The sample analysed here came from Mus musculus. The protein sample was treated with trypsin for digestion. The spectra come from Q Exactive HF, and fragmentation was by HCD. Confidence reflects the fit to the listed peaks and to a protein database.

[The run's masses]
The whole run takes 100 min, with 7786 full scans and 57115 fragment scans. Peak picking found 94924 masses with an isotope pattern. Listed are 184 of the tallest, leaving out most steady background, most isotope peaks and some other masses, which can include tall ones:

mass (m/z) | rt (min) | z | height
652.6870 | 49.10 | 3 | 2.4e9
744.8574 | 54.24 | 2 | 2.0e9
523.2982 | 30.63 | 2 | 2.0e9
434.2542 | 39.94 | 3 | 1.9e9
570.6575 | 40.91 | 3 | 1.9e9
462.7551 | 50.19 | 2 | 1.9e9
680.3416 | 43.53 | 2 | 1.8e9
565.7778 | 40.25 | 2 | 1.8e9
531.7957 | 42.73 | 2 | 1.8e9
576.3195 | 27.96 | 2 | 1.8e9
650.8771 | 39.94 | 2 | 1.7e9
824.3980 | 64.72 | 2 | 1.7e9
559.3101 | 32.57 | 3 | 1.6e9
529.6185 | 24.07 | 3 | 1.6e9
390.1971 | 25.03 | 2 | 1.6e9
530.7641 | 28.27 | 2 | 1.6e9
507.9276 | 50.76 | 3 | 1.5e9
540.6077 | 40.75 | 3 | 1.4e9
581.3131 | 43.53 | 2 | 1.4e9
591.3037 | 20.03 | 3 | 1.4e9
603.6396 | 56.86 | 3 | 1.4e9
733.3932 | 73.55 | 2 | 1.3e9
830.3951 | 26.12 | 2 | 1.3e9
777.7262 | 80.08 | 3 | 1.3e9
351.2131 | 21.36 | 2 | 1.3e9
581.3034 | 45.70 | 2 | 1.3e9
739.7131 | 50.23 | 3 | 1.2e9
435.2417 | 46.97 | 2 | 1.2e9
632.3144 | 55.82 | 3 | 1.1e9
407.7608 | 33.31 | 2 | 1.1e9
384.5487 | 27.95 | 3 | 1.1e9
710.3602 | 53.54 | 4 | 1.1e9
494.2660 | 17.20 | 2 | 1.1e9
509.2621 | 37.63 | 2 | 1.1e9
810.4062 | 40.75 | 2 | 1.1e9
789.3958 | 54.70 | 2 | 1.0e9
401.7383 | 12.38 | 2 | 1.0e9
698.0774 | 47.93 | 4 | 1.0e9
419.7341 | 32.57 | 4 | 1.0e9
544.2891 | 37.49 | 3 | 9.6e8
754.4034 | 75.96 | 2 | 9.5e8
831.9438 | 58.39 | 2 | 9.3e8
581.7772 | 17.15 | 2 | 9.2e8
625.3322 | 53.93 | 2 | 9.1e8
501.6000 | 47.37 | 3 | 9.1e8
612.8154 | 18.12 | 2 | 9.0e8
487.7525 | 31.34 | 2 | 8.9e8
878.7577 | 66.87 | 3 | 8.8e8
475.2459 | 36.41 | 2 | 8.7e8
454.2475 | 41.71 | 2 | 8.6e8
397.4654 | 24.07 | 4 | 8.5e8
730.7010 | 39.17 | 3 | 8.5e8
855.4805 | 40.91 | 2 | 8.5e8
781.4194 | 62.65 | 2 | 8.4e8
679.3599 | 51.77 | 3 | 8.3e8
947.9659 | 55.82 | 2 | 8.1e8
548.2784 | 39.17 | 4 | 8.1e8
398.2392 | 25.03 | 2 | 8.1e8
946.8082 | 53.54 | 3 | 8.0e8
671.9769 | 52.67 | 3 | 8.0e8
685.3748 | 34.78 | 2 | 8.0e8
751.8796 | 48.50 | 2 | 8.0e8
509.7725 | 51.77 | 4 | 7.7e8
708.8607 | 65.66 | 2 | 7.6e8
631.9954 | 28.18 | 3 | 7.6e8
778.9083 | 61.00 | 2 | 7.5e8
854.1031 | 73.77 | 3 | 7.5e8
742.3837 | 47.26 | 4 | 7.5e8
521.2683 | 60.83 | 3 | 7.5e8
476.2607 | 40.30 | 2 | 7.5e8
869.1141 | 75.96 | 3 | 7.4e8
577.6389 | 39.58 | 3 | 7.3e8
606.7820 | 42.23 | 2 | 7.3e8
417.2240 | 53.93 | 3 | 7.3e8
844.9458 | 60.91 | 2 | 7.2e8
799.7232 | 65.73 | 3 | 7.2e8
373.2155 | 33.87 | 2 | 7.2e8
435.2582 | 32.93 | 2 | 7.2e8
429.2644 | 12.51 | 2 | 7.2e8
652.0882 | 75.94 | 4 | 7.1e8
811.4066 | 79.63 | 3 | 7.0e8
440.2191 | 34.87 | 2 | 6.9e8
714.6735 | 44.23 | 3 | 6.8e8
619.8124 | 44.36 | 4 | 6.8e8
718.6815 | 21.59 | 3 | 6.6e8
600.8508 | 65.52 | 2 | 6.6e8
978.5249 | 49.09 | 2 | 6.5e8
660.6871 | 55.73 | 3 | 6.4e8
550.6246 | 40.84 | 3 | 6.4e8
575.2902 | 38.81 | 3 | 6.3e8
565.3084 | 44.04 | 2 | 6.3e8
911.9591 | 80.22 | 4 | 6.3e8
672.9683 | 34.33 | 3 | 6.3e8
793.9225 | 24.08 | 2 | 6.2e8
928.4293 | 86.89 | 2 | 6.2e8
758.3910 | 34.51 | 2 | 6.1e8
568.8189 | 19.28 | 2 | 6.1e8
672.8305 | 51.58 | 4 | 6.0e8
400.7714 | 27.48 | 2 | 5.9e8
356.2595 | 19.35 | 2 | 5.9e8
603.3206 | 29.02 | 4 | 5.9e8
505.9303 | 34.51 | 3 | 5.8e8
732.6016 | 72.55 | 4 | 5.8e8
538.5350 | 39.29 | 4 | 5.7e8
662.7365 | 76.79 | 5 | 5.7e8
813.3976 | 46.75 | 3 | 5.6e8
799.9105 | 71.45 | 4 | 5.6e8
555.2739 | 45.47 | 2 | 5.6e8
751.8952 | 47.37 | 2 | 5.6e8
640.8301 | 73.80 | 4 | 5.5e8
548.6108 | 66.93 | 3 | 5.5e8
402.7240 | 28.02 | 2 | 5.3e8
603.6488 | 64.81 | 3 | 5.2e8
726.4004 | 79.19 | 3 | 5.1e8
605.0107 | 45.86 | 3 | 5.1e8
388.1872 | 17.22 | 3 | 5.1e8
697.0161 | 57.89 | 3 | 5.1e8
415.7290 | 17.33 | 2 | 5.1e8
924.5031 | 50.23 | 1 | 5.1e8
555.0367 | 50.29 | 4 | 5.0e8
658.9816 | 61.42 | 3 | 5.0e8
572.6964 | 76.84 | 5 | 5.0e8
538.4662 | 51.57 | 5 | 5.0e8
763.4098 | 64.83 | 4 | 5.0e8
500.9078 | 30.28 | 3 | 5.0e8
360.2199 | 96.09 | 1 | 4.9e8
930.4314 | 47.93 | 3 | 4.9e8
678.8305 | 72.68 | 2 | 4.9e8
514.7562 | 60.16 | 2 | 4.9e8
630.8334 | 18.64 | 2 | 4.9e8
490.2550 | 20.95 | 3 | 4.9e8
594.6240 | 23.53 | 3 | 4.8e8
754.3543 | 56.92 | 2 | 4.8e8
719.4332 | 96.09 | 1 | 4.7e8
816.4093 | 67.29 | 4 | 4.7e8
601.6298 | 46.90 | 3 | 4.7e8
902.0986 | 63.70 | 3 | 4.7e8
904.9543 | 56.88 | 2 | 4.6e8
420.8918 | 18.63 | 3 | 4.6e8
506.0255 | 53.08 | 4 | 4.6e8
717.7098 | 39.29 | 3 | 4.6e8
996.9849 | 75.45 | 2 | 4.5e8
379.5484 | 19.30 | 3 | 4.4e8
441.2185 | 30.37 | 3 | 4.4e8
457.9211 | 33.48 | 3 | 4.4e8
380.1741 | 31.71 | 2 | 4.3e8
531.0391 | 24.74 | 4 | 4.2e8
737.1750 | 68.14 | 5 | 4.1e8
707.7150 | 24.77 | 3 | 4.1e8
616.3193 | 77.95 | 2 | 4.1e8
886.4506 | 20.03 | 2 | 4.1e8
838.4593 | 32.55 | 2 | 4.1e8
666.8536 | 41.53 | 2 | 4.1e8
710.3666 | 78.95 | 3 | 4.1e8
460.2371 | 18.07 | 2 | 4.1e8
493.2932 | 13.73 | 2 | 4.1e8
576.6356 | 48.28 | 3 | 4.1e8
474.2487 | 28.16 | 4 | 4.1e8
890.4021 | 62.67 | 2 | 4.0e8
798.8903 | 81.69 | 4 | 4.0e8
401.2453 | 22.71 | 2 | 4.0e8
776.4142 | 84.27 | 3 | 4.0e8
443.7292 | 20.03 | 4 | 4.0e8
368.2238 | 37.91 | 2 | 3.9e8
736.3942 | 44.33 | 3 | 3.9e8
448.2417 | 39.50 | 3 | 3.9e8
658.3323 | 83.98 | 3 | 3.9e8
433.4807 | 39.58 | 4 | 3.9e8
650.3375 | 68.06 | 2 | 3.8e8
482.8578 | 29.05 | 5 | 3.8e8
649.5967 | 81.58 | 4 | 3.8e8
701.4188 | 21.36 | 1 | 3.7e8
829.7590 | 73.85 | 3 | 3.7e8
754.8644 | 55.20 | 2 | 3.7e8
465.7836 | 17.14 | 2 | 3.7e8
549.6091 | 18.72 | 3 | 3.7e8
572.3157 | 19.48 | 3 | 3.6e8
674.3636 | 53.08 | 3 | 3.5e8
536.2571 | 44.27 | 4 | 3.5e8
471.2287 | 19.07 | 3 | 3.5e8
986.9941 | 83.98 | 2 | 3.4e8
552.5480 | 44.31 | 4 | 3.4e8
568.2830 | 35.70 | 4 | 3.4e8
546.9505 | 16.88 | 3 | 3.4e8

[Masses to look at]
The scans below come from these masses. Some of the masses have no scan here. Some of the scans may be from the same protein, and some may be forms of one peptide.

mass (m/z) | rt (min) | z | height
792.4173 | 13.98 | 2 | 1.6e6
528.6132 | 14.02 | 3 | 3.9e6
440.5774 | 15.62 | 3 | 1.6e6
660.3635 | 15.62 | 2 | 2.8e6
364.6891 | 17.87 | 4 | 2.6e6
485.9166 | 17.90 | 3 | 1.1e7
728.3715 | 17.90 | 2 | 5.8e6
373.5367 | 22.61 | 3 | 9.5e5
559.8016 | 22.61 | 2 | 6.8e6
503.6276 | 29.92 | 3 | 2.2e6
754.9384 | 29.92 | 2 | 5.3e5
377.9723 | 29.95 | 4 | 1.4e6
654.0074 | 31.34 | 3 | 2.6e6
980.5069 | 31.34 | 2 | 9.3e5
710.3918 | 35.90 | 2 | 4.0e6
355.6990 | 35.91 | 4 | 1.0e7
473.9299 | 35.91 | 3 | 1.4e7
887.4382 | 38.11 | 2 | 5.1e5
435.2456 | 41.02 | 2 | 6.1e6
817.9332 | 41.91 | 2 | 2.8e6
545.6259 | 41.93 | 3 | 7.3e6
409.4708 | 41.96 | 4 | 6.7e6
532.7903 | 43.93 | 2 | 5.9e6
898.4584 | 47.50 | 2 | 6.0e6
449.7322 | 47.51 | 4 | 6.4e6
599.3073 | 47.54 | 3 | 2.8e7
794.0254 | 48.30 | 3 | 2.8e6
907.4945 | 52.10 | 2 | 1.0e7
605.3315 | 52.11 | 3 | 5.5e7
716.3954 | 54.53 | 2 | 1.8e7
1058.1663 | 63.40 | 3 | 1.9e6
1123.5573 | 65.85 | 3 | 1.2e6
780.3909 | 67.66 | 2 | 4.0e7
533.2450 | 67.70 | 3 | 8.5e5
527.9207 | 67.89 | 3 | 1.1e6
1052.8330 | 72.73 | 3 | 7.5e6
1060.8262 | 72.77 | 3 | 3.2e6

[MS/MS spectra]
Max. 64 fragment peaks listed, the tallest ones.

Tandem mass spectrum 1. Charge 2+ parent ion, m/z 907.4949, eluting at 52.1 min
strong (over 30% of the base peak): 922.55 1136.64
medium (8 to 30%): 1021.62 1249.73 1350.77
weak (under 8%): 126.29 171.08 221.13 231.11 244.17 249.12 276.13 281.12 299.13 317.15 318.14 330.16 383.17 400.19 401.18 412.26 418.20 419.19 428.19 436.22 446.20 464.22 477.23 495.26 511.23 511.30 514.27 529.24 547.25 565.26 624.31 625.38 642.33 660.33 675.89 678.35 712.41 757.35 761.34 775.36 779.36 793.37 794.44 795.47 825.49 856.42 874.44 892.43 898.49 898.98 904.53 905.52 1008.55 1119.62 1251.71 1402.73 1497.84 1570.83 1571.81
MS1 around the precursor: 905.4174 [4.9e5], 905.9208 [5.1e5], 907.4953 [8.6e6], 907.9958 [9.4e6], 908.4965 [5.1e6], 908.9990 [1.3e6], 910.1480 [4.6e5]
Shortlist:
1) AGSTFTIDVPISGRPAPK (99%)
Protein: Titin (Ttn, A2ASS6)
Peaks accounted for:
* 221.13 = int. TF-CO
* 231.11 = int. TF-H2O
* 244.17 = y2
* 249.12 = int. TF
* 299.13 = b4-H2O
* 317.15 = b4
* 330.16 = int. TID
* 412.26 = y4
* 436.22 = a5
* 446.20 = b5-H2O
* 464.22 = b5
* 477.23 = int. FTID
* 511.30 = y10++
* 547.25 = b6-H2O
* 565.26 = b6
* 625.38 = y6
* 660.33 = b7-H2O
* 675.89 = y13++
* 678.35 = b7
* 712.41 = y7
* 775.36 = b8-H2O
* 793.37 = b8
* 825.49 = y8
* 874.44 = b9-H2O
* 892.43 = b9
* 898.49 = prec-H2O++
* 898.98 = prec-NH3++
* 904.53 = y9-H2O
* 905.52 = y9-NH3
* 922.55 = y9
* 1021.62 = y10
* 1119.62 = y11-NH3
* 1136.64 = y11
* 1249.73 = y12
* 1350.77 = y13
* 1402.73 = b14
* 1497.84 = y14
* 1570.83 = b16

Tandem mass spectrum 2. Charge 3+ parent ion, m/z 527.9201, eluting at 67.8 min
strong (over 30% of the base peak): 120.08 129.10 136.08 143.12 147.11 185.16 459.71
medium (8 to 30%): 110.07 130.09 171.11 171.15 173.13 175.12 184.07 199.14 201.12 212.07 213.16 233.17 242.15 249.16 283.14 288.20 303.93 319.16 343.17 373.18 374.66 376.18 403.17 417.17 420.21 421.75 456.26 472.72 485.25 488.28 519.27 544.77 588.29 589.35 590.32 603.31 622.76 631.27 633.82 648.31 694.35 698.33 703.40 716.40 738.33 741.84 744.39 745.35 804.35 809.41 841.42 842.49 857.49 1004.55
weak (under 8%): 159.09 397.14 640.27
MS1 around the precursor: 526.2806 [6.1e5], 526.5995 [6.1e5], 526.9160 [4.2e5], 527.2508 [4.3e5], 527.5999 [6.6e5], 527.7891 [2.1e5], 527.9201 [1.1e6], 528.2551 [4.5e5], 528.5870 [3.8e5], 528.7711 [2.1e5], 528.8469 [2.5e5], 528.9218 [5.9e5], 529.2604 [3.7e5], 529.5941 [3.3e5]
Shortlist:
1) VSELTEGVPYYFR and a sodium ion in place of a proton (+21.982 Da), position not fixed by the fragments (70%)
2) another sequence or form (30%)
Protein: Titin (Ttn, A2ASS6), if the peptide is right
Peaks accounted for:
* 120.08 = F immonium
* 136.08 = Y immonium
* 175.12 = y1
* 373.18 = y5++
* 485.25 = y3
* 633.82 = y10++
* 648.31 = y4
* 698.33 = y11++
* 738.33 = b7
* 741.84 = y12++

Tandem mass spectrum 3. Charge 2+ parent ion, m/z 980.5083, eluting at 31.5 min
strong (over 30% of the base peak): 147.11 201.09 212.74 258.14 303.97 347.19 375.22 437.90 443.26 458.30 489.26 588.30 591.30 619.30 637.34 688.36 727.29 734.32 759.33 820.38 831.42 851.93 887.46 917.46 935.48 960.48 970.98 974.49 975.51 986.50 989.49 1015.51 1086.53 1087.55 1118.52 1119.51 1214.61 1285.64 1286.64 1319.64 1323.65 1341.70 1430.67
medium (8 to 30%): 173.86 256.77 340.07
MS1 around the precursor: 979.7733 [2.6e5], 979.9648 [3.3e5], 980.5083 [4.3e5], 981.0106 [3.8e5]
Shortlist:
1) KEHGGKYTVILDNAVC[+57.0215]R (90%)
Protein: Titin (Ttn, A2ASS6)
Peaks accounted for:
* 258.14 = b2
* 619.30 = y5
* 637.34 = b6
* 734.32 = y6
* 851.93 = y15++
* 960.48 = y8
* 1323.65 = y11
* 1341.70 = b12

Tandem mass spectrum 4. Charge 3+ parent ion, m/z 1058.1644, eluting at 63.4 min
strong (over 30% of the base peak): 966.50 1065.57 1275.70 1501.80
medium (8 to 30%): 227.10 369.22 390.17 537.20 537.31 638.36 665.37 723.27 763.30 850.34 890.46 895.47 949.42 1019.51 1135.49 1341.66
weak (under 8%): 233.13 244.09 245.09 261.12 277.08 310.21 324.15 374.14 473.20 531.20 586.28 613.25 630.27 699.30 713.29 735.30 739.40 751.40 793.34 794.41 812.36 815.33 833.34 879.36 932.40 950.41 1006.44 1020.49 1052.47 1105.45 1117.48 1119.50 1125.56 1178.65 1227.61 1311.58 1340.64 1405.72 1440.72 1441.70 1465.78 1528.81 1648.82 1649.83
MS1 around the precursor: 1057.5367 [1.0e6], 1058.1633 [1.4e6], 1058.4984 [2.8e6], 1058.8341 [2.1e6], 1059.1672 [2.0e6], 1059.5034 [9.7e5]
Shortlist:
1) VSAENEYGVGEPYEM[+15.9949]PEPIVATEQPAPPR (99%)
Protein: Titin (Ttn, A2ASS6)
Peaks accounted for:
* 227.10 = int. EP
* 233.13 = int. PY-CO
* 244.09 = int. EN
* 245.09 = int. M[+15.9949]P
* 261.12 = int. PY
* 277.08 = int. EM[+15.9949]
* 310.21 = int. PIV
* 324.15 = int. PEP
* 369.22 = y3
* 374.14 = int. EM[+15.9949]P
* 390.17 = int. EPY
* 537.20 = int. PYEM[+15.9949]
* 537.31 = y5
* 613.25 = b6-NH3
* 630.27 = b6
* 638.36 = y12++
* 665.37 = y6
* 751.40 = y14++
* 763.30 = int. PYEM[+15.9949]PE
* 793.34 = b7
* 794.41 = y7
* 833.34 = b8-NH3
* 895.47 = y8
* 932.40 = b9-NH3
* 949.42 = b9
* 966.50 = y9
* 1006.44 = b10
* 1019.51 = y18++
* 1065.57 = y10
* 1117.48 = b11-H2O
* 1135.49 = b11
* 1178.65 = y11
* 1275.70 = y12
* 1501.80 = y14
* 1648.82 = y15
* 1649.83 = y15 M+1

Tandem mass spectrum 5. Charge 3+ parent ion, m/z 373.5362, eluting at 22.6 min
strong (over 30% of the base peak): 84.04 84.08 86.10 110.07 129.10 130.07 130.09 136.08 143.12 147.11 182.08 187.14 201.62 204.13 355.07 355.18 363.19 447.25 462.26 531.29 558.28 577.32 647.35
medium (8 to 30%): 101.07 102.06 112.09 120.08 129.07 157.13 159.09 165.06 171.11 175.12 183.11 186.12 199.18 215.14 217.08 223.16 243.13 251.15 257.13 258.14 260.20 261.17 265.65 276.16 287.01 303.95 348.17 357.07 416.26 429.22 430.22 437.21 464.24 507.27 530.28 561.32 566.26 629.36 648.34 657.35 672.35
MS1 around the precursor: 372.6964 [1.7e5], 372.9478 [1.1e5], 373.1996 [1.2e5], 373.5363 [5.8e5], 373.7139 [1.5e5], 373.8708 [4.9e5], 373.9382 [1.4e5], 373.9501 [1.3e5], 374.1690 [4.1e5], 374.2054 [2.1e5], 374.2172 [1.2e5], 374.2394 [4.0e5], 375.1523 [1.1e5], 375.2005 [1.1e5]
Shortlist:
1) RSWQVVSEK (99%)
Protein: Titin (Ttn, A2ASS6)
Peaks accounted for:
* 84.04 = E-H2O immonium
* 84.08 = K-NH3 immonium
* 101.07 = Q immonium
* 102.06 = E immonium
* 112.09 = R-NH3 immonium
* 129.10 = y1-H2O
* 130.09 = y1-NH3
* 147.11 = y1
* 159.09 = W immonium
* 258.14 = y2-H2O
* 276.16 = y2
* 363.19 = y3
* 429.22 = y7-H2O++
* 430.22 = b3
* 462.26 = y4
* 530.28 = a4
* 558.28 = b4
* 561.32 = y5
* 629.36 = a5
* 657.35 = b5
* 672.35 = y6-NH3

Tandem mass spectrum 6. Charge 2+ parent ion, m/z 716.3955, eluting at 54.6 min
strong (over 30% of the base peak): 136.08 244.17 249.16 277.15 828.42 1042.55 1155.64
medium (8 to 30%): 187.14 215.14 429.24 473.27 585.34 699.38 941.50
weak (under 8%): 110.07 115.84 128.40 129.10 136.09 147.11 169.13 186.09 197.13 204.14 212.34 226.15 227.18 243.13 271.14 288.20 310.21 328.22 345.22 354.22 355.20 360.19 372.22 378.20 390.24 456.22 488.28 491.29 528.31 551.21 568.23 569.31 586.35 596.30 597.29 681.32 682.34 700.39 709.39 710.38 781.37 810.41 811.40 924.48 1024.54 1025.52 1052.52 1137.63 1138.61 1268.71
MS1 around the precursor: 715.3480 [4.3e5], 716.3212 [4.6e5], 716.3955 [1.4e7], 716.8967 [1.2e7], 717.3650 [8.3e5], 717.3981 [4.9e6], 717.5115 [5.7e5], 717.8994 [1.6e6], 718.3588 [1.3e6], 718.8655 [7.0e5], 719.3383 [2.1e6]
Shortlist:
1) YILTIENGVGQPK (99%)
Protein: Titin (Ttn, A2ASS6)
Peaks accounted for:
* 129.10 = y1-H2O
* 136.08 = Y immonium
* 147.11 = y1
* 186.09 = int. GQ
* 187.14 = int. LT-CO
* 197.13 = int. LT-H2O
* 215.14 = int. LT
* 226.15 = y2-H2O
* 227.18 = int. IL
* 243.13 = int. IE
* 244.17 = y2
* 249.16 = a2
* 271.14 = int. NGV
* 277.15 = b2
* 310.21 = int. ILT-H2O
* 328.22 = int. ILT
* 355.20 = y3-NH3
* 372.22 = y3
* 390.24 = b3
* 429.24 = y4
* 473.27 = b4-H2O
* 491.29 = b4
* 528.31 = y5
* 585.34 = y6
* 682.34 = y7-NH3
* 699.38 = y7
* 810.41 = y8-H2O
* 811.40 = y8-NH3
* 828.42 = y8
* 924.48 = y9-NH3
* 941.50 = y9
* 1024.54 = y10-H2O
* 1025.52 = y10-NH3
* 1042.55 = y10
* 1137.63 = y11-H2O
* 1138.61 = y11-NH3
* 1155.64 = y11
* 1268.71 = y12

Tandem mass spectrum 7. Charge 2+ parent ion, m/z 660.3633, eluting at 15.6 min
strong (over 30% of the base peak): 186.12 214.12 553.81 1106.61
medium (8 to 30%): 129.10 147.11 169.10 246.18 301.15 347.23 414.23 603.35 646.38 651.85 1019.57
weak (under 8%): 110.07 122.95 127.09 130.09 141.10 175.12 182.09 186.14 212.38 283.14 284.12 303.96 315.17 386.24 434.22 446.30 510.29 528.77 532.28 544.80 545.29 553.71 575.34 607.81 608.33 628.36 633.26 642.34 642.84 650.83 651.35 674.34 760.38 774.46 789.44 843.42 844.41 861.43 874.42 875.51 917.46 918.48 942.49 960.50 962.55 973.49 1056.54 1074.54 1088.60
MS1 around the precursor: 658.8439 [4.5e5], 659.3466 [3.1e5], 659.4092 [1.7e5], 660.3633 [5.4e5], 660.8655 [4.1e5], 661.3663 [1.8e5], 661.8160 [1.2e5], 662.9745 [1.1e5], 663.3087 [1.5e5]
Shortlist:
1) NVSGSTKAEVTVK (99%)
Protein: Titin (Ttn, A2ASS6)
Peaks accounted for:
* 129.10 = y1-H2O
* 130.09 = y1-NH3
* 147.11 = y1
* 186.12 = a2
* 214.12 = b2
* 246.18 = y2
* 283.14 = b3-H2O
* 284.12 = b3-NH3
* 301.15 = b3
* 347.23 = y3
* 446.30 = y4
* 510.29 = y10++
* 528.77 = b11-H2O++
* 544.80 = y11-H2O++
* 545.29 = y11-NH3++
* 553.81 = y11++
* 575.34 = y5
* 603.35 = y12++
* 628.36 = y6-H2O
* 646.38 = y6
* 651.35 = prec-H2O++
* 651.85 = prec-NH3++
* 674.34 = b7
* 774.46 = y7
* 874.42 = b9
* 875.51 = y8
* 962.55 = y9
* 973.49 = b10
* 1019.57 = y10
* 1056.54 = b11-H2O
* 1074.54 = b11
* 1088.60 = y11-H2O
* 1106.61 = y11

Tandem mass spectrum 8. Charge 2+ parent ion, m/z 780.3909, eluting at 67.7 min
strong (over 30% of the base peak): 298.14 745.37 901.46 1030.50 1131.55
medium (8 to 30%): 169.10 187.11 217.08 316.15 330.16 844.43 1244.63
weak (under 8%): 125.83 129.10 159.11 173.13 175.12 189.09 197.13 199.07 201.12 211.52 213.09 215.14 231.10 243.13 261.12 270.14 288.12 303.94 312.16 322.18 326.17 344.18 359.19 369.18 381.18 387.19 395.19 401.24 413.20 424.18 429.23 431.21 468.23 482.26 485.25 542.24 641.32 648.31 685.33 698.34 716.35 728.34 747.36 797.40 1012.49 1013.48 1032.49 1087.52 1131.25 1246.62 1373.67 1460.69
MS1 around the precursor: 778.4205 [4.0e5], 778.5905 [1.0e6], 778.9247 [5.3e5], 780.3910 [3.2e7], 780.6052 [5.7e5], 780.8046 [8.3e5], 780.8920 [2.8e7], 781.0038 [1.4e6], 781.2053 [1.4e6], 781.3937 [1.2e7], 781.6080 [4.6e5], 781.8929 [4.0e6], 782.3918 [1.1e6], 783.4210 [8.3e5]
Shortlist:
1) VSELTEGVPYYFR (99%)
Protein: Titin (Ttn, A2ASS6)
Peaks accounted for:
* 159.11 = a2
* 169.10 = b2-H2O
* 175.12 = y1
* 187.11 = b2
* 189.09 = int. SE-CO
* 197.13 = int. VP
* 199.07 = int. SE-H2O
* 213.09 = int. TE-H2O
* 215.14 = int. LT
* 217.08 = int. SE
* 231.10 = int. TE
* 243.13 = int. EL
* 261.12 = int. PY
* 288.12 = int. TEG
* 298.14 = b3-H2O
* 312.16 = int. SEL-H2O
* 316.15 = b3
* 322.18 = y2
* 326.17 = int. ELT-H2O
* 330.16 = int. SEL
* 344.18 = int. ELT
* 387.19 = int. TEGV
* 401.24 = a4
* 424.18 = int. PYY
* 429.23 = b4
* 431.21 = int. SELT
* 485.25 = y3
* 641.32 = b6-H2O
* 648.31 = y4
* 698.34 = b7-H2O
* 716.35 = b7
* 728.34 = y5-NH3
* 745.37 = y5
* 797.40 = b8-H2O
* 844.43 = y6
* 901.46 = y7
* 1012.49 = y8-H2O
* 1013.48 = y8-NH3
* 1030.50 = y8
* 1131.55 = y9
* 1244.63 = y10
* 1373.67 = y11
* 1460.69 = y12

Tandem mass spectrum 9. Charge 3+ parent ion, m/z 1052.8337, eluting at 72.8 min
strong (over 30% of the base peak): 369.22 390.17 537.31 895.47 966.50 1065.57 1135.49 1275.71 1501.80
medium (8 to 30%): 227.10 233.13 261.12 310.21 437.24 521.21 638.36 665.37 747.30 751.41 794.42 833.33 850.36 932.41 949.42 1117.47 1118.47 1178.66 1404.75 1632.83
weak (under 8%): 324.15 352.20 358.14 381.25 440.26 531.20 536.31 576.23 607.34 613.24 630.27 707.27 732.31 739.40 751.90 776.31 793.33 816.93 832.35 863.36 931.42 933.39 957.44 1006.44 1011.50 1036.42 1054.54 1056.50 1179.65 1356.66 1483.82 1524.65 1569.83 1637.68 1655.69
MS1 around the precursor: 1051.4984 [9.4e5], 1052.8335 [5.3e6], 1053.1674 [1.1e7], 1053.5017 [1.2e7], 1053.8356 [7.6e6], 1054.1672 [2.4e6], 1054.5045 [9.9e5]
Compared with scan 4, this peptide measures about 15.99 Da lighter. Recurring here: scan 4's y8, y9, y10, y11, y12, y12++, y14 and y14++. Moved by the same mass, divided by the ion's charge: that scan's y15 to 1632.83, y18++ to 1011.50.
Shortlist:
1) VSAENEYGVGEPYEMPEPIVATEQPAPPR (99%)
Protein: Titin (Ttn, A2ASS6)
Peaks accounted for:
* 227.10 = int. EP
* 233.13 = int. PY-CO
* 261.12 = int. PY
* 310.21 = int. PIV
* 324.15 = int. PEP
* 352.20 = y3-NH3
* 358.14 = int. EMP
* 369.22 = y3
* 381.25 = int. PIVA
* 390.17 = int. EPY
* 437.24 = int. PEPI
* 440.26 = y4
* 521.21 = int. PYEM
* 536.31 = int. PEPIV
* 537.31 = y5
* 607.34 = int. PEPIVA
* 613.24 = b6-NH3
* 630.27 = b6
* 638.36 = y12++
* 665.37 = y6
* 747.30 = int. PYEMPE
* 751.41 = y14++
* 776.31 = b7-NH3
* 793.33 = b7
* 794.42 = y7
* 816.93 = y15++
* 832.35 = b8-H2O
* 833.33 = b8-NH3
* 850.36 = b8
* 895.47 = y8
* 931.42 = b9-H2O
* 932.41 = b9-NH3
* 949.42 = b9
* 966.50 = y9
* 1006.44 = b10
* 1011.50 = y18++
* 1065.57 = y10
* 1117.47 = b11-H2O
* 1118.47 = b11-NH3
* 1135.49 = b11
* 1178.66 = y11
* 1275.71 = y12
* 1404.75 = y13
* 1501.80 = y14
* 1524.65 = b14
* 1632.83 = y15
* 1637.68 = b15-H2O
* 1655.69 = b15

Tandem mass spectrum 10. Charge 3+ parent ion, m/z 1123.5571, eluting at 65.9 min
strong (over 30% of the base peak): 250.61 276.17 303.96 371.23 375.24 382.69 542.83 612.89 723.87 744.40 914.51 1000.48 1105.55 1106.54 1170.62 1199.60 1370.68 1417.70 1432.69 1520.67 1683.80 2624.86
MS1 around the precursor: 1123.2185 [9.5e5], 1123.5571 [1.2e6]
Shortlist:
1) FKVTGLVEGNEYEFHVM[+15.9949]AENAAGIGPASGISR isolated at M+2 (55%)
2) another sequence or form (45%)
Protein: Titin (Ttn, A2ASS6), if the peptide is right
Peaks accounted for:
* 276.17 = b2
* 375.24 = b3
* 744.40 = y8
* 914.51 = y10
* 1170.62 = y13
* 1370.68 = y15

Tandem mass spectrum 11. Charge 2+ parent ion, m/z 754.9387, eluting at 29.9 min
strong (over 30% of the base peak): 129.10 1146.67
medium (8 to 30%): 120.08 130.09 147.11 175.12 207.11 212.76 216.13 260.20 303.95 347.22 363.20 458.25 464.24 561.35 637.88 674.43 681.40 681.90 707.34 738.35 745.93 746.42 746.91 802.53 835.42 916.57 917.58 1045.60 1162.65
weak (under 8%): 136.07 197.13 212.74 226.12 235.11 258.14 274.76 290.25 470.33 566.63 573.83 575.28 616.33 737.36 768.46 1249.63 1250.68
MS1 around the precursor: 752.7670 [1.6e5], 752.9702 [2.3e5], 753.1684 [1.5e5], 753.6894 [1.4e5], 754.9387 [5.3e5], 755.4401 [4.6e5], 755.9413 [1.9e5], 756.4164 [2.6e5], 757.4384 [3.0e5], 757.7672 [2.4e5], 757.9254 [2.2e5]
Shortlist:
1) FSKTENKITLSIK (99%)
Protein: Titin (Ttn, A2ASS6)
Peaks accounted for:
* 120.08 = F immonium
* 129.10 = y1-H2O
* 130.09 = y1-NH3
* 147.11 = y1
* 207.11 = a2
* 216.13 = int. SK
* 235.11 = b2
* 260.20 = y2
* 347.22 = y3
* 363.20 = b3
* 464.24 = b4
* 561.35 = y5
* 573.83 = y10++
* 575.28 = b5-H2O
* 616.33 = b11-H2O++
* 637.88 = y11++
* 674.43 = y6
* 681.40 = y12++
* 681.90 = b12++
* 707.34 = b6
* 745.93 = prec-H2O++
* 746.42 = prec-NH3++
* 802.53 = y7
* 835.42 = b7
* 916.57 = y8
* 1045.60 = y9
* 1146.67 = y10
* 1162.65 = b10

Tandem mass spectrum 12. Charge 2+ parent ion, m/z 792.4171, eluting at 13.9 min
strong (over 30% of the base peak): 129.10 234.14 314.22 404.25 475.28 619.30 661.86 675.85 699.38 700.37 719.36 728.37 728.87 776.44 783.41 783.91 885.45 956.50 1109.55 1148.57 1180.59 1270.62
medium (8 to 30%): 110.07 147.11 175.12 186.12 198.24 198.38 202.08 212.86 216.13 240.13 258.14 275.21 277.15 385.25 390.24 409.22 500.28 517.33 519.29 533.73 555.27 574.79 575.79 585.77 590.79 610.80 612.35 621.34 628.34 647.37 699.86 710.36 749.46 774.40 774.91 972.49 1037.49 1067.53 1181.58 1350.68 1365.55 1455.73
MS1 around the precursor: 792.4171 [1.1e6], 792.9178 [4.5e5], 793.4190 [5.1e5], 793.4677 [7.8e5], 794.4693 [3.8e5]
Shortlist:
1) KGKGEQAWSHAGISK (99%)
Protein: Titin (Ttn, A2ASS6)
Peaks accounted for:
* 110.07 = H immonium
* 129.10 = y1-H2O
* 147.11 = y1
* 186.12 = b2
* 216.13 = y2-H2O
* 234.14 = y2
* 240.13 = int. GIS-H2O
* 258.14 = int. GIS
* 314.22 = b3
* 404.25 = y4
* 475.28 = y5
* 500.28 = b5
* 555.27 = b10++
* 590.79 = b11++
* 610.80 = b12-NH3++
* 612.35 = y6
* 619.30 = b12++
* 628.34 = b6
* 675.85 = b13++
* 699.38 = b7
* 699.86 = y13++
* 710.36 = b14-H2O++
* 719.36 = b14++
* 728.37 = y14++
* 728.87 = y14++ M+1
* 783.41 = prec-H2O++
* 783.91 = prec-NH3++
* 885.45 = b8
* 956.50 = y9
* 972.49 = b9
* 1067.53 = y10-NH3
* 1109.55 = b10
* 1180.59 = b11
* 1270.62 = y12
* 1350.68 = b13
* 1455.73 = y14

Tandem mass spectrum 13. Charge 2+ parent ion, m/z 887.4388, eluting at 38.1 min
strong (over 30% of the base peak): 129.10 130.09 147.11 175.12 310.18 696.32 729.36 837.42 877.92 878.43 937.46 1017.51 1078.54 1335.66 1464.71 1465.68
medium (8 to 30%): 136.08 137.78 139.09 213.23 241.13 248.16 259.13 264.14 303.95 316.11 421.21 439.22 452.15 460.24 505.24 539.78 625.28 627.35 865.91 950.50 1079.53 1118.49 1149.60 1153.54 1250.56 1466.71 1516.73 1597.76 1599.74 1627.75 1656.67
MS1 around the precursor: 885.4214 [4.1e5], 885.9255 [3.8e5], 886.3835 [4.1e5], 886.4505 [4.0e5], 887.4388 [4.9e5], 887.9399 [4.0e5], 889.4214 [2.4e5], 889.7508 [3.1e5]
Shortlist:
1) TRYTVTDLQAGEEYK (99%)
Protein: Titin (Ttn, A2ASS6)
Peaks accounted for:
* 129.10 = y1-H2O
* 130.09 = y1-NH3
* 136.08 = Y immonium
* 147.11 = y1
* 241.13 = b2-NH3
* 310.18 = y2
* 316.11 = int. GEE
* 421.21 = b3
* 439.22 = y3
* 460.24 = y8-H2O++
* 505.24 = b4-NH3
* 539.78 = b9++
* 625.28 = y5
* 696.32 = y6
* 837.42 = b7
* 878.43 = prec-H2O++
* 937.46 = y8
* 950.50 = b8
* 1078.54 = b9
* 1149.60 = b10
* 1153.54 = y10
* 1335.66 = b12
* 1464.71 = b13
* 1516.73 = y13
* 1627.75 = b14

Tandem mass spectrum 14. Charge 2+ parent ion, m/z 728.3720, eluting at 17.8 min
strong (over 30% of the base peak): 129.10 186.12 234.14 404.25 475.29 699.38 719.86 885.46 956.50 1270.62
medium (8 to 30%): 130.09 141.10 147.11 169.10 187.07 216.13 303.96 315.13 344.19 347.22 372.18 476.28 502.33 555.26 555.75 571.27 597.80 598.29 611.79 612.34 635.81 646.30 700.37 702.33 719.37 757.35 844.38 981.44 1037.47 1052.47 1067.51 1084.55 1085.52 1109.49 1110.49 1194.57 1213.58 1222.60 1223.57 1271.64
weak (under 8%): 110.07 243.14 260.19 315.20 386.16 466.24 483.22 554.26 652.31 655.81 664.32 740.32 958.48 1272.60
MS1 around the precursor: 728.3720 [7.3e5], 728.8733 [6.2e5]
Relative to scan 12, this peptide measures about 128.09 Da lighter. Shared peaks include scan 12's y1, y2, y4, y5, y6, y9 and y12. Shifted by that mass: that scan's b3 to 186.12 (b2 here), b5 to 372.18 (b4 here), b7 to 571.27 (b6 here), b8 to 757.35 (b7 here), b10 to 981.44 (b9 here).
Shortlist:
1) GKGEQAWSHAGISK (99%)
Protein: Titin (Ttn, A2ASS6)
Peaks accounted for:
* 110.07 = H immonium
* 129.10 = y1-H2O
* 130.09 = y1-NH3
* 147.11 = y1
* 169.10 = b2-NH3
* 186.12 = b2
* 187.07 = int. GE
* 216.13 = y2-H2O
* 234.14 = y2
* 243.14 = b3
* 315.13 = int. GEQ
* 347.22 = y3
* 372.18 = b4
* 404.25 = y4
* 475.29 = y5
* 483.22 = b5-NH3
* 554.26 = b6-NH3
* 555.26 = b11++
* 571.27 = b6
* 598.29 = y11-H2O++
* 611.79 = b12++
* 612.34 = y6
* 635.81 = y12++
* 646.30 = b13-H2O++
* 699.38 = y7
* 719.37 = prec-H2O++
* 719.86 = prec-NH3++
* 757.35 = b7
* 885.46 = y8
* 956.50 = y9
* 981.44 = b9
* 1052.47 = b10
* 1067.51 = y10-NH3
* 1084.55 = y10
* 1213.58 = y11
* 1222.60 = b12
* 1270.62 = y12

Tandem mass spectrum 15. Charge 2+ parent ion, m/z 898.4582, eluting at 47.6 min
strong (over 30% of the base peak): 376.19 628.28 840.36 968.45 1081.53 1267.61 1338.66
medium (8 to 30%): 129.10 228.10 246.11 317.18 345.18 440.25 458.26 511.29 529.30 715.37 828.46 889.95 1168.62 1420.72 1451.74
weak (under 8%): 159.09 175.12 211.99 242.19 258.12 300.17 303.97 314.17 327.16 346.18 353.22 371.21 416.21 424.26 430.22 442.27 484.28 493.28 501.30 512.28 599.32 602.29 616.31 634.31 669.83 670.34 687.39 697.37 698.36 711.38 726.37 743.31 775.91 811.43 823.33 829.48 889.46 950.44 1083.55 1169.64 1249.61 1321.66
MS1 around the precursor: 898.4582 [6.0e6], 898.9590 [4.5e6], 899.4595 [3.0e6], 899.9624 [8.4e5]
Shortlist:
1) SSAVLAWLKPDHDGGSR (99%)
Protein: Titin (Ttn, A2ASS6)
Peaks accounted for:
* 159.09 = W immonium
* 175.12 = y1
* 228.10 = b3-H2O
* 242.19 = int. LK
* 246.11 = b3
* 258.12 = int. AW
* 300.17 = int. WL
* 317.18 = a4
* 327.16 = b4-H2O
* 345.18 = b4
* 371.21 = int. LAW
* 376.19 = y4
* 440.25 = b5-H2O
* 458.26 = b5
* 501.30 = a6
* 511.29 = b6-H2O
* 529.30 = b6
* 628.28 = y6
* 634.31 = y11++
* 669.83 = y12++
* 697.37 = b7-H2O
* 715.37 = b7
* 726.37 = y13++
* 743.31 = y7
* 775.91 = y14++
* 811.43 = y15++
* 823.33 = y8-NH3
* 828.46 = b8
* 840.36 = y8
* 889.46 = prec-H2O++
* 889.95 = prec-NH3++
* 950.44 = y9-H2O
* 968.45 = y9
* 1081.53 = y10
* 1168.62 = b11
* 1249.61 = y11-H2O
* 1267.61 = y11
* 1338.66 = y12
* 1420.72 = b13
* 1451.74 = y13

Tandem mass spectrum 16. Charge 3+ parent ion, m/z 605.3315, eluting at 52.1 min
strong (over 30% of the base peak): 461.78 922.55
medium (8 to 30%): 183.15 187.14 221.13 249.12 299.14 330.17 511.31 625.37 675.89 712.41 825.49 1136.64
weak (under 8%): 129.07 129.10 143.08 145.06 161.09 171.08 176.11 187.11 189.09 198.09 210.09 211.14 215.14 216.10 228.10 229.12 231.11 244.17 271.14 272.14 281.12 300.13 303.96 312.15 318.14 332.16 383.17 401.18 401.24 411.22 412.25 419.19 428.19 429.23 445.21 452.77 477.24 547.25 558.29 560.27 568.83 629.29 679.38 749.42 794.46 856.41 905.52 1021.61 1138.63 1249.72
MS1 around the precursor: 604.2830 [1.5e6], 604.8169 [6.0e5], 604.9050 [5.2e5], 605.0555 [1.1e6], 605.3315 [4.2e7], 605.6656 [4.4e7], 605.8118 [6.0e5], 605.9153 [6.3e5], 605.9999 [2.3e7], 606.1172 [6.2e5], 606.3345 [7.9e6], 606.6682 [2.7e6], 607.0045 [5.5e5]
The same neutral mass as scan 1, at another charge and at about the same time. Recurring here: that scan's y7, y8, y9, y10, y10++, y11, y12 and y13++.
Shortlist:
1) AGSTFTIDVPISGRPAPK (99%)
Protein: Titin (Ttn, A2ASS6)
Peaks accounted for:
* 129.07 = b2
* 129.10 = y1-H2O
* 145.06 = int. GS
* 161.09 = int. ST-CO
* 171.08 = int. ST-H2O
* 183.15 = int. PI-CO
* 187.14 = int. TI-CO
* 189.09 = int. ST
* 198.09 = b3-H2O
* 211.14 = int. PI
* 215.14 = int. TI
* 216.10 = b3
* 221.13 = int. TF-CO
* 229.12 = int. ID
* 231.11 = int. TF-H2O
* 244.17 = y2
* 249.12 = int. TF
* 299.14 = b4-H2O
* 312.15 = int. DVP
* 330.17 = int. TID
* 412.25 = y4
* 429.23 = int. TIDV
* 452.77 = y9-H2O++
* 461.78 = y9++
* 477.24 = int. FTID
* 511.31 = y10++
* 547.25 = b6-H2O
* 568.83 = y11++
* 625.37 = y6
* 675.89 = y13++
* 712.41 = y7
* 749.42 = y14++
* 825.49 = y8
* 905.52 = y9-NH3
* 922.55 = y9
* 1021.61 = y10
* 1136.64 = y11
* 1249.72 = y12

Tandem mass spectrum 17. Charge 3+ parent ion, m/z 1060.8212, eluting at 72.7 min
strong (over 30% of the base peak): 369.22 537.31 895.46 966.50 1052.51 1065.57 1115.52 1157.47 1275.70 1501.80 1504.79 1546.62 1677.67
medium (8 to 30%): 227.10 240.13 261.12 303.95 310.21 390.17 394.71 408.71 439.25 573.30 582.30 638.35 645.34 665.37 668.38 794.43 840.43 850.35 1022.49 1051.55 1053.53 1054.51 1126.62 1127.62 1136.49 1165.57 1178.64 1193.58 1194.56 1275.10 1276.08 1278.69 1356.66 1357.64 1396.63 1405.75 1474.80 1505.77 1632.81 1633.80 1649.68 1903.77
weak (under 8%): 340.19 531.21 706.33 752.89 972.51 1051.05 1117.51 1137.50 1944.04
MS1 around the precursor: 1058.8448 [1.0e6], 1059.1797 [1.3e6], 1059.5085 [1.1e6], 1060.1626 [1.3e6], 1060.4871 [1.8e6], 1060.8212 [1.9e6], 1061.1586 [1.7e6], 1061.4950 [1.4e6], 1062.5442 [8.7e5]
Against scan 9, this peptide measures about 23.96 Da heavier. The peaks in common include scan 9's y7, y8, y9, y10, y11, y12, y12++ and y14.
Shortlist:
1) VSAENEYGVGEPYEMPEPIVATEQPAPPR, carrying an aluminium ion in place of three protons (+23.958 Da) at an undetermined site (90%)
Protein: Titin (Ttn, A2ASS6)
Peaks accounted for:
* 227.10 = int. PE
* 240.13 = b3-H2O
* 261.12 = int. PY
* 310.21 = int. PIV
* 340.19 = int. EPI
* 369.22 = y3
* 390.17 = int. PYE
* 439.25 = int. EPIV
* 537.31 = y5
* 638.35 = y12++
* 665.37 = y6
* 794.43 = y7
* 850.35 = b8
* 895.46 = y8
* 966.50 = y9
* 1065.57 = y10
* 1178.64 = y11
* 1194.56 = y22++
* 1275.70 = y12
* 1276.08 = y23++
* 1501.80 = y14

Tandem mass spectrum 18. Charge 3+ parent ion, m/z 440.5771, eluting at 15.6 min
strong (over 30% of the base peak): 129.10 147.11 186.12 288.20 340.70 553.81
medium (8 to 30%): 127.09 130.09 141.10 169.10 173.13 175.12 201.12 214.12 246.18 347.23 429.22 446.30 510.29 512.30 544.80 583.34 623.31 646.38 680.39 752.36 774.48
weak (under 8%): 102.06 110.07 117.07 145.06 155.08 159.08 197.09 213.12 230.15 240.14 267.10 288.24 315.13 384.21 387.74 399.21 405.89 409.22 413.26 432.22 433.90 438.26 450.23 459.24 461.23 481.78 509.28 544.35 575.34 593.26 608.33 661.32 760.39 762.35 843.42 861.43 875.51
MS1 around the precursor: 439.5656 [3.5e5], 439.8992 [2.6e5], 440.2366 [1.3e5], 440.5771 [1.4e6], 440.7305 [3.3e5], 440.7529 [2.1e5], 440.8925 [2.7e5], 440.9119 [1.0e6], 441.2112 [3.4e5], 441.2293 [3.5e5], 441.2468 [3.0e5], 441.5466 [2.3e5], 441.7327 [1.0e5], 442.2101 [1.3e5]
Same neutral mass as scan 7, in a different charge state and at about the same time. Shared peaks include scan 7's y3, y4, y5, y6, y7, y8, y10++ and y11++.
Shortlist:
1) NVSGSTKAEVTVK (99%)
Protein: Titin (Ttn, A2ASS6)
Peaks accounted for:
* 102.06 = E immonium
* 117.07 = int. SG-CO
* 129.10 = y1-H2O
* 130.09 = y1-NH3
* 145.06 = int. SG
* 147.11 = y1
* 173.13 = int. VT-CO
* 186.12 = a2
* 197.09 = b2-NH3
* 201.12 = int. VT
* 214.12 = b2
* 230.15 = int. TK
* 246.18 = y2
* 347.23 = y3
* 387.74 = y7++
* 438.26 = y8++
* 446.30 = y4
* 481.78 = y9++
* 510.29 = y10++
* 544.80 = y11-H2O++
* 553.81 = y11++
* 575.34 = y5
* 646.38 = y6
* 774.48 = y7
* 875.51 = y8

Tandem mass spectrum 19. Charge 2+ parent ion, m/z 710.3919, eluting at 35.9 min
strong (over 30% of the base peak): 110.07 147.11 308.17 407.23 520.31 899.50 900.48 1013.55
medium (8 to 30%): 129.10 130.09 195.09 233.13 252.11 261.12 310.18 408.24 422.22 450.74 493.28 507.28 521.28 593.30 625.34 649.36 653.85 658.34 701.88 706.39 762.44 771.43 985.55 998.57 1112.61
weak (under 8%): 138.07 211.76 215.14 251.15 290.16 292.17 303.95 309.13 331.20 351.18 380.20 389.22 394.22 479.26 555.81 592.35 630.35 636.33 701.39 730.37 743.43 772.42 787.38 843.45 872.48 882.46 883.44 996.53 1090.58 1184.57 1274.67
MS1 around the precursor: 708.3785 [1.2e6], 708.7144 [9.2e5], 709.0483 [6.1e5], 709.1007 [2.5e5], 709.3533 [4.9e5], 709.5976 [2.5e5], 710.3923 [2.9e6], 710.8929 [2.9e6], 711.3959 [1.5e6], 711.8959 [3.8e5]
Shortlist:
1) IGHNVHLELPYK (99%)
Protein: Titin (Ttn, A2ASS6)
Peaks accounted for:
* 110.07 = H immonium
* 129.10 = y1-H2O
* 130.09 = y1-NH3
* 147.11 = y1
* 195.09 = int. GH
* 233.13 = int. PY-CO
* 251.15 = int. HL
* 252.11 = int. HN
* 261.12 = int. PY
* 290.16 = b3-H2O
* 292.17 = y2-H2O
* 308.17 = b3
* 309.13 = int. GHN
* 310.18 = y2
* 351.18 = int. HNV
* 389.22 = y3-H2O
* 394.22 = a4
* 407.23 = y3
* 422.22 = b4
* 450.74 = b8++
* 479.26 = int. VHLE
* 507.28 = b9++
* 520.31 = y4
* 521.28 = b5
* 555.81 = b10++
* 625.34 = y10++
* 630.35 = a6
* 649.36 = y5
* 653.85 = y11++
* 658.34 = b6
* 701.39 = prec-H2O++
* 701.88 = prec-NH3++
* 743.43 = a7
* 762.44 = y6
* 771.43 = b7
* 872.48 = a8
* 882.46 = b8-H2O
* 883.44 = b8-NH3
* 899.50 = y7
* 900.48 = b8
* 985.55 = a9
* 996.53 = b9-NH3
* 998.57 = y8
* 1013.55 = b9
* 1112.61 = y9

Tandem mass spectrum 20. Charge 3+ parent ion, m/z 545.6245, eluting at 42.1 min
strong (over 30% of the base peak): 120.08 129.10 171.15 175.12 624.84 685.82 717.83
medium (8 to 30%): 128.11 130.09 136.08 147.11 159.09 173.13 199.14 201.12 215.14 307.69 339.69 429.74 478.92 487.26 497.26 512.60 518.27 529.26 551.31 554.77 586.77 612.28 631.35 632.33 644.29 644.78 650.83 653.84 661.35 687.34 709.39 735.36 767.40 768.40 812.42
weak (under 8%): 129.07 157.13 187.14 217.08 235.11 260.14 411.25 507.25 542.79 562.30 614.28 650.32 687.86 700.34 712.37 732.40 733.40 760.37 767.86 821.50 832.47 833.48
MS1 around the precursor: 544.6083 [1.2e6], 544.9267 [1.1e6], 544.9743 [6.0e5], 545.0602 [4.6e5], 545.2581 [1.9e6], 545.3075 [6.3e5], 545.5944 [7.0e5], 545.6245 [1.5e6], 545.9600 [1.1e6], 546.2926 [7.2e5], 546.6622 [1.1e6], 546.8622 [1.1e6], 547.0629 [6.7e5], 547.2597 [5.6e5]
Shortlist:
1) VTWFKDGVEIERR (99%)
Protein: Titin (Ttn, A2ASS6)
Peaks accounted for:
* 120.08 = F immonium
* 159.09 = W immonium
* 173.13 = a2
* 175.12 = y1
* 201.12 = b2
* 429.74 = y7++
* 478.92 = y11+++
* 487.26 = y8++
* 512.60 = y12+++
* 542.79 = y9-NH3++
* 551.31 = y9++
* 624.84 = y10++
* 768.40 = y12++

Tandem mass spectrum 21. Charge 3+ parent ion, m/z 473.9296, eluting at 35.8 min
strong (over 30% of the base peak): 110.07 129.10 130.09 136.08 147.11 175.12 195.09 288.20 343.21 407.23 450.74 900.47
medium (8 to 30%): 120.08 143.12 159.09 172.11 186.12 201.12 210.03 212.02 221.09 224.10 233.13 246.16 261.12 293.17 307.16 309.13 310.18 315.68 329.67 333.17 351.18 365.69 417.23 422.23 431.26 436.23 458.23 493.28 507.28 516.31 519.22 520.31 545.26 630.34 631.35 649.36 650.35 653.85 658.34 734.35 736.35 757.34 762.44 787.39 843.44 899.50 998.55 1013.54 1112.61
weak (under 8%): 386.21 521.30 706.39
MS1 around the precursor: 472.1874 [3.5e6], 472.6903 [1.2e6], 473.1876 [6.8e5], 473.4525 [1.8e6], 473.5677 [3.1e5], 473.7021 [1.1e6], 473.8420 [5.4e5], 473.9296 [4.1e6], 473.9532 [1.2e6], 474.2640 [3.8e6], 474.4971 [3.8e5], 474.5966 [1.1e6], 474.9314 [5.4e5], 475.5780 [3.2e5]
Same neutral mass as scan 19, in a different charge state and at about the same time. Recurring here: that scan's y3, y4, y5, y6, y7, y8, y9 and y11++.
Shortlist:
1) IGHNVHLELPYK (99%)
Protein: Titin (Ttn, A2ASS6)
Peaks accounted for:
* 110.07 = H immonium
* 129.10 = y1-H2O
* 130.09 = y1-NH3
* 136.08 = Y immonium
* 143.12 = a2
* 147.11 = y1
* 195.09 = int. GH
* 233.13 = int. PY-CO
* 261.12 = int. PY
* 309.13 = int. GHN
* 310.18 = y2
* 329.67 = b6++
* 351.18 = int. HNV
* 386.21 = b7++
* 407.23 = y3
* 417.23 = y10+++
* 436.23 = y11+++
* 450.74 = b8++
* 507.28 = b9++
* 520.31 = y4
* 631.35 = y5-H2O
* 649.36 = y5
* 653.85 = y11++
* 658.34 = b6
* 762.44 = y6
* 899.50 = y7
* 900.47 = b8
* 998.55 = y8
* 1013.54 = b9
* 1112.61 = y9

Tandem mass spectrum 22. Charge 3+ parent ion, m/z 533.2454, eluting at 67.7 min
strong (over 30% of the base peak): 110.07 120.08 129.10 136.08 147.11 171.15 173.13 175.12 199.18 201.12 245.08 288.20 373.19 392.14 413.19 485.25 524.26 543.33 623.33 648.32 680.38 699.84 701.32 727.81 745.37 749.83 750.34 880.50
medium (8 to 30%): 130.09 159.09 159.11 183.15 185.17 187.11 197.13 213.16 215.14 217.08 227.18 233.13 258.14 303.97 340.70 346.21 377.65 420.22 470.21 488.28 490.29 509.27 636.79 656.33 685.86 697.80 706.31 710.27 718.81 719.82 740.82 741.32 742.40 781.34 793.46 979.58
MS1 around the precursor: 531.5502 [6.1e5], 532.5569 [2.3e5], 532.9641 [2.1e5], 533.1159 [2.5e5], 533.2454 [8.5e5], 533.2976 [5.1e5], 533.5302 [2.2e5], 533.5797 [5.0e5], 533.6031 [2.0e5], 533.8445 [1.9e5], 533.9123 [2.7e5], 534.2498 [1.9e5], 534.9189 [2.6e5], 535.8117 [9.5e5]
Relative to scan 8, this peptide measures about 37.95 Da heavier. Recurring here: that scan's b2, y1, y3, y4 and y5.
Shortlist:
1) VSELTEGVPYYFR + a calcium ion in place of two protons (+37.947 Da) (site open) (90%)
Protein: Titin (Ttn, A2ASS6)
Peaks accounted for:
* 120.08 = F immonium
* 136.08 = Y immonium
* 159.11 = a2
* 175.12 = y1
* 187.11 = b2
* 373.19 = y5++
* 485.25 = y3
* 648.32 = y4
* 697.80 = y11-NH3++
* 706.31 = y11++
* 740.82 = y12-H2O++
* 741.32 = y12-NH3++
* 745.37 = y5
* 749.83 = y12++

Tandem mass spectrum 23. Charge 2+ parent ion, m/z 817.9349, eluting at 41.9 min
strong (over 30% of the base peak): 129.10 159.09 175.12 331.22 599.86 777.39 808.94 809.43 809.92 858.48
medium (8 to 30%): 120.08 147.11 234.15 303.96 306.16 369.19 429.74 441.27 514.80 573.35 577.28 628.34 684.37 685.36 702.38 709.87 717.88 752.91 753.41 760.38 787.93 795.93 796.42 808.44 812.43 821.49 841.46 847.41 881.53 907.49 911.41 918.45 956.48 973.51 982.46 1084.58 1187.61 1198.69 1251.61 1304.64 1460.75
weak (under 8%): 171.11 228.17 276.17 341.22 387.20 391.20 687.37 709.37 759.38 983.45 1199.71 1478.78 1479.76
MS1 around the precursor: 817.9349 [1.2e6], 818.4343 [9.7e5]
Shortlist:
1) VTWFKDGVEIERR (99%)
Protein: Titin (Ttn, A2ASS6)
Peaks accounted for:
* 120.08 = F immonium
* 159.09 = W immonium
* 175.12 = y1
* 276.17 = int. FK
* 331.22 = y2
* 369.19 = b3-H2O
* 387.20 = b3
* 391.20 = int. FKD
* 429.74 = y7++
* 573.35 = y4
* 577.28 = int. WFKD
* 685.36 = y5-NH3
* 717.88 = y11++
* 759.38 = b6-H2O
* 777.39 = b6
* 808.94 = prec-H2O++
* 809.43 = prec-NH3++
* 841.46 = y7-NH3
* 858.48 = y7
* 956.48 = y8-NH3
* 973.51 = y8
* 1084.58 = y9-NH3
* 1304.64 = b11
* 1460.75 = b12

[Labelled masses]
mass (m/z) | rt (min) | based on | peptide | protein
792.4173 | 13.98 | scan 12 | KGKGEQAWSHAGISK | Ttn
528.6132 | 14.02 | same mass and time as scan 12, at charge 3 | KGKGEQAWSHAGISK | Ttn
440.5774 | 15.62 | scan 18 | NVSGSTKAEVTVK | Ttn
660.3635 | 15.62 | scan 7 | NVSGSTKAEVTVK | Ttn
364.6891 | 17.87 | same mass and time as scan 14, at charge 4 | GKGEQAWSHAGISK | Ttn
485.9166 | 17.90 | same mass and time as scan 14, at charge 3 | GKGEQAWSHAGISK | Ttn
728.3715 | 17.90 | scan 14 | GKGEQAWSHAGISK | Ttn
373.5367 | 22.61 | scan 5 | RSWQVVSEK | Ttn
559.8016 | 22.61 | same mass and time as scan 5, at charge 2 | RSWQVVSEK | Ttn
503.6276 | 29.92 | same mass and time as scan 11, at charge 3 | FSKTENKITLSIK | Ttn
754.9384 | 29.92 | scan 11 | FSKTENKITLSIK | Ttn
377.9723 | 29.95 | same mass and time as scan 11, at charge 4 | FSKTENKITLSIK | Ttn
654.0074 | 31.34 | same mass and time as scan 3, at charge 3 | KEHGGKYTVILDNAVC[+57.0215]R | Ttn
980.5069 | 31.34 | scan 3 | KEHGGKYTVILDNAVC[+57.0215]R | Ttn
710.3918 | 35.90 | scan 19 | IGHNVHLELPYK | Ttn
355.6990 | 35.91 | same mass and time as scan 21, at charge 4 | IGHNVHLELPYK | Ttn
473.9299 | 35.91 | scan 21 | IGHNVHLELPYK | Ttn
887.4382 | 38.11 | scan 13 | TRYTVTDLQAGEEYK | Ttn
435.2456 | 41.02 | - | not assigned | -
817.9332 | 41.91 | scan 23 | VTWFKDGVEIERR | Ttn
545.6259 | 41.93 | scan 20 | VTWFKDGVEIERR | Ttn
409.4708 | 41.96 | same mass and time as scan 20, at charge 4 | VTWFKDGVEIERR | Ttn
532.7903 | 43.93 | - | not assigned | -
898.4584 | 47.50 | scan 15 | SSAVLAWLKPDHDGGSR | Ttn
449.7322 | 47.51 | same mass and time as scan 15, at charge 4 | SSAVLAWLKPDHDGGSR | Ttn
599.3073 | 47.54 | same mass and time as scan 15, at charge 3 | SSAVLAWLKPDHDGGSR | Ttn
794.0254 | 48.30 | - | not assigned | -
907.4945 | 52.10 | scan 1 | AGSTFTIDVPISGRPAPK | Ttn
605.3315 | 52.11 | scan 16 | AGSTFTIDVPISGRPAPK | Ttn
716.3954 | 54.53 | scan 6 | YILTIENGVGQPK | Ttn
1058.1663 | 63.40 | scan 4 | VSAENEYGVGEPYEM[+15.9949]PEPIVATEQPAPPR | Ttn
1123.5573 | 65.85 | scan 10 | FKVTGLVEGNEYEFHVM[+15.9949]AENAAGIGPASGISR isolated at M+2 (uncertain) | Ttn, if the peptide is right
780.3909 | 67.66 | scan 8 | VSELTEGVPYYFR | Ttn
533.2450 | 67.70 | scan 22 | VSELTEGVPYYFR, carrying a calcium ion in place of two protons (+37.947 Da) at an undetermined site | Ttn
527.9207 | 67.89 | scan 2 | VSELTEGVPYYFR and a sodium ion in place of a proton (+21.982 Da), position not fixed by the fragments (uncertain) | Ttn, if the peptide is right
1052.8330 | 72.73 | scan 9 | VSAENEYGVGEPYEMPEPIVATEQPAPPR | Ttn
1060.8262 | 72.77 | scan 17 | VSAENEYGVGEPYEMPEPIVATEQPAPPR plus an aluminium ion in place of three protons (+23.958 Da), site not determined | Ttn

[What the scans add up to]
- Scans 1, 3, 4, 5, 6, 7, 8, 9, 11, 12, 13, 14, 15, 16, 17, 18, 19, 20, 21, 22 and 23: 14 peptides of Titin (Ttn, A2ASS6). These scans cover residues 29131-29143, 29291-29305, 29366-29377, 29401-29413, 29417-29433, 29779-29791, 29824-29836, 30100-30114, 30282-30290, 30298-30339, 30349-30365 and 30450-30467 of its 35213 residues. Scans 2 and 10 may belong here too.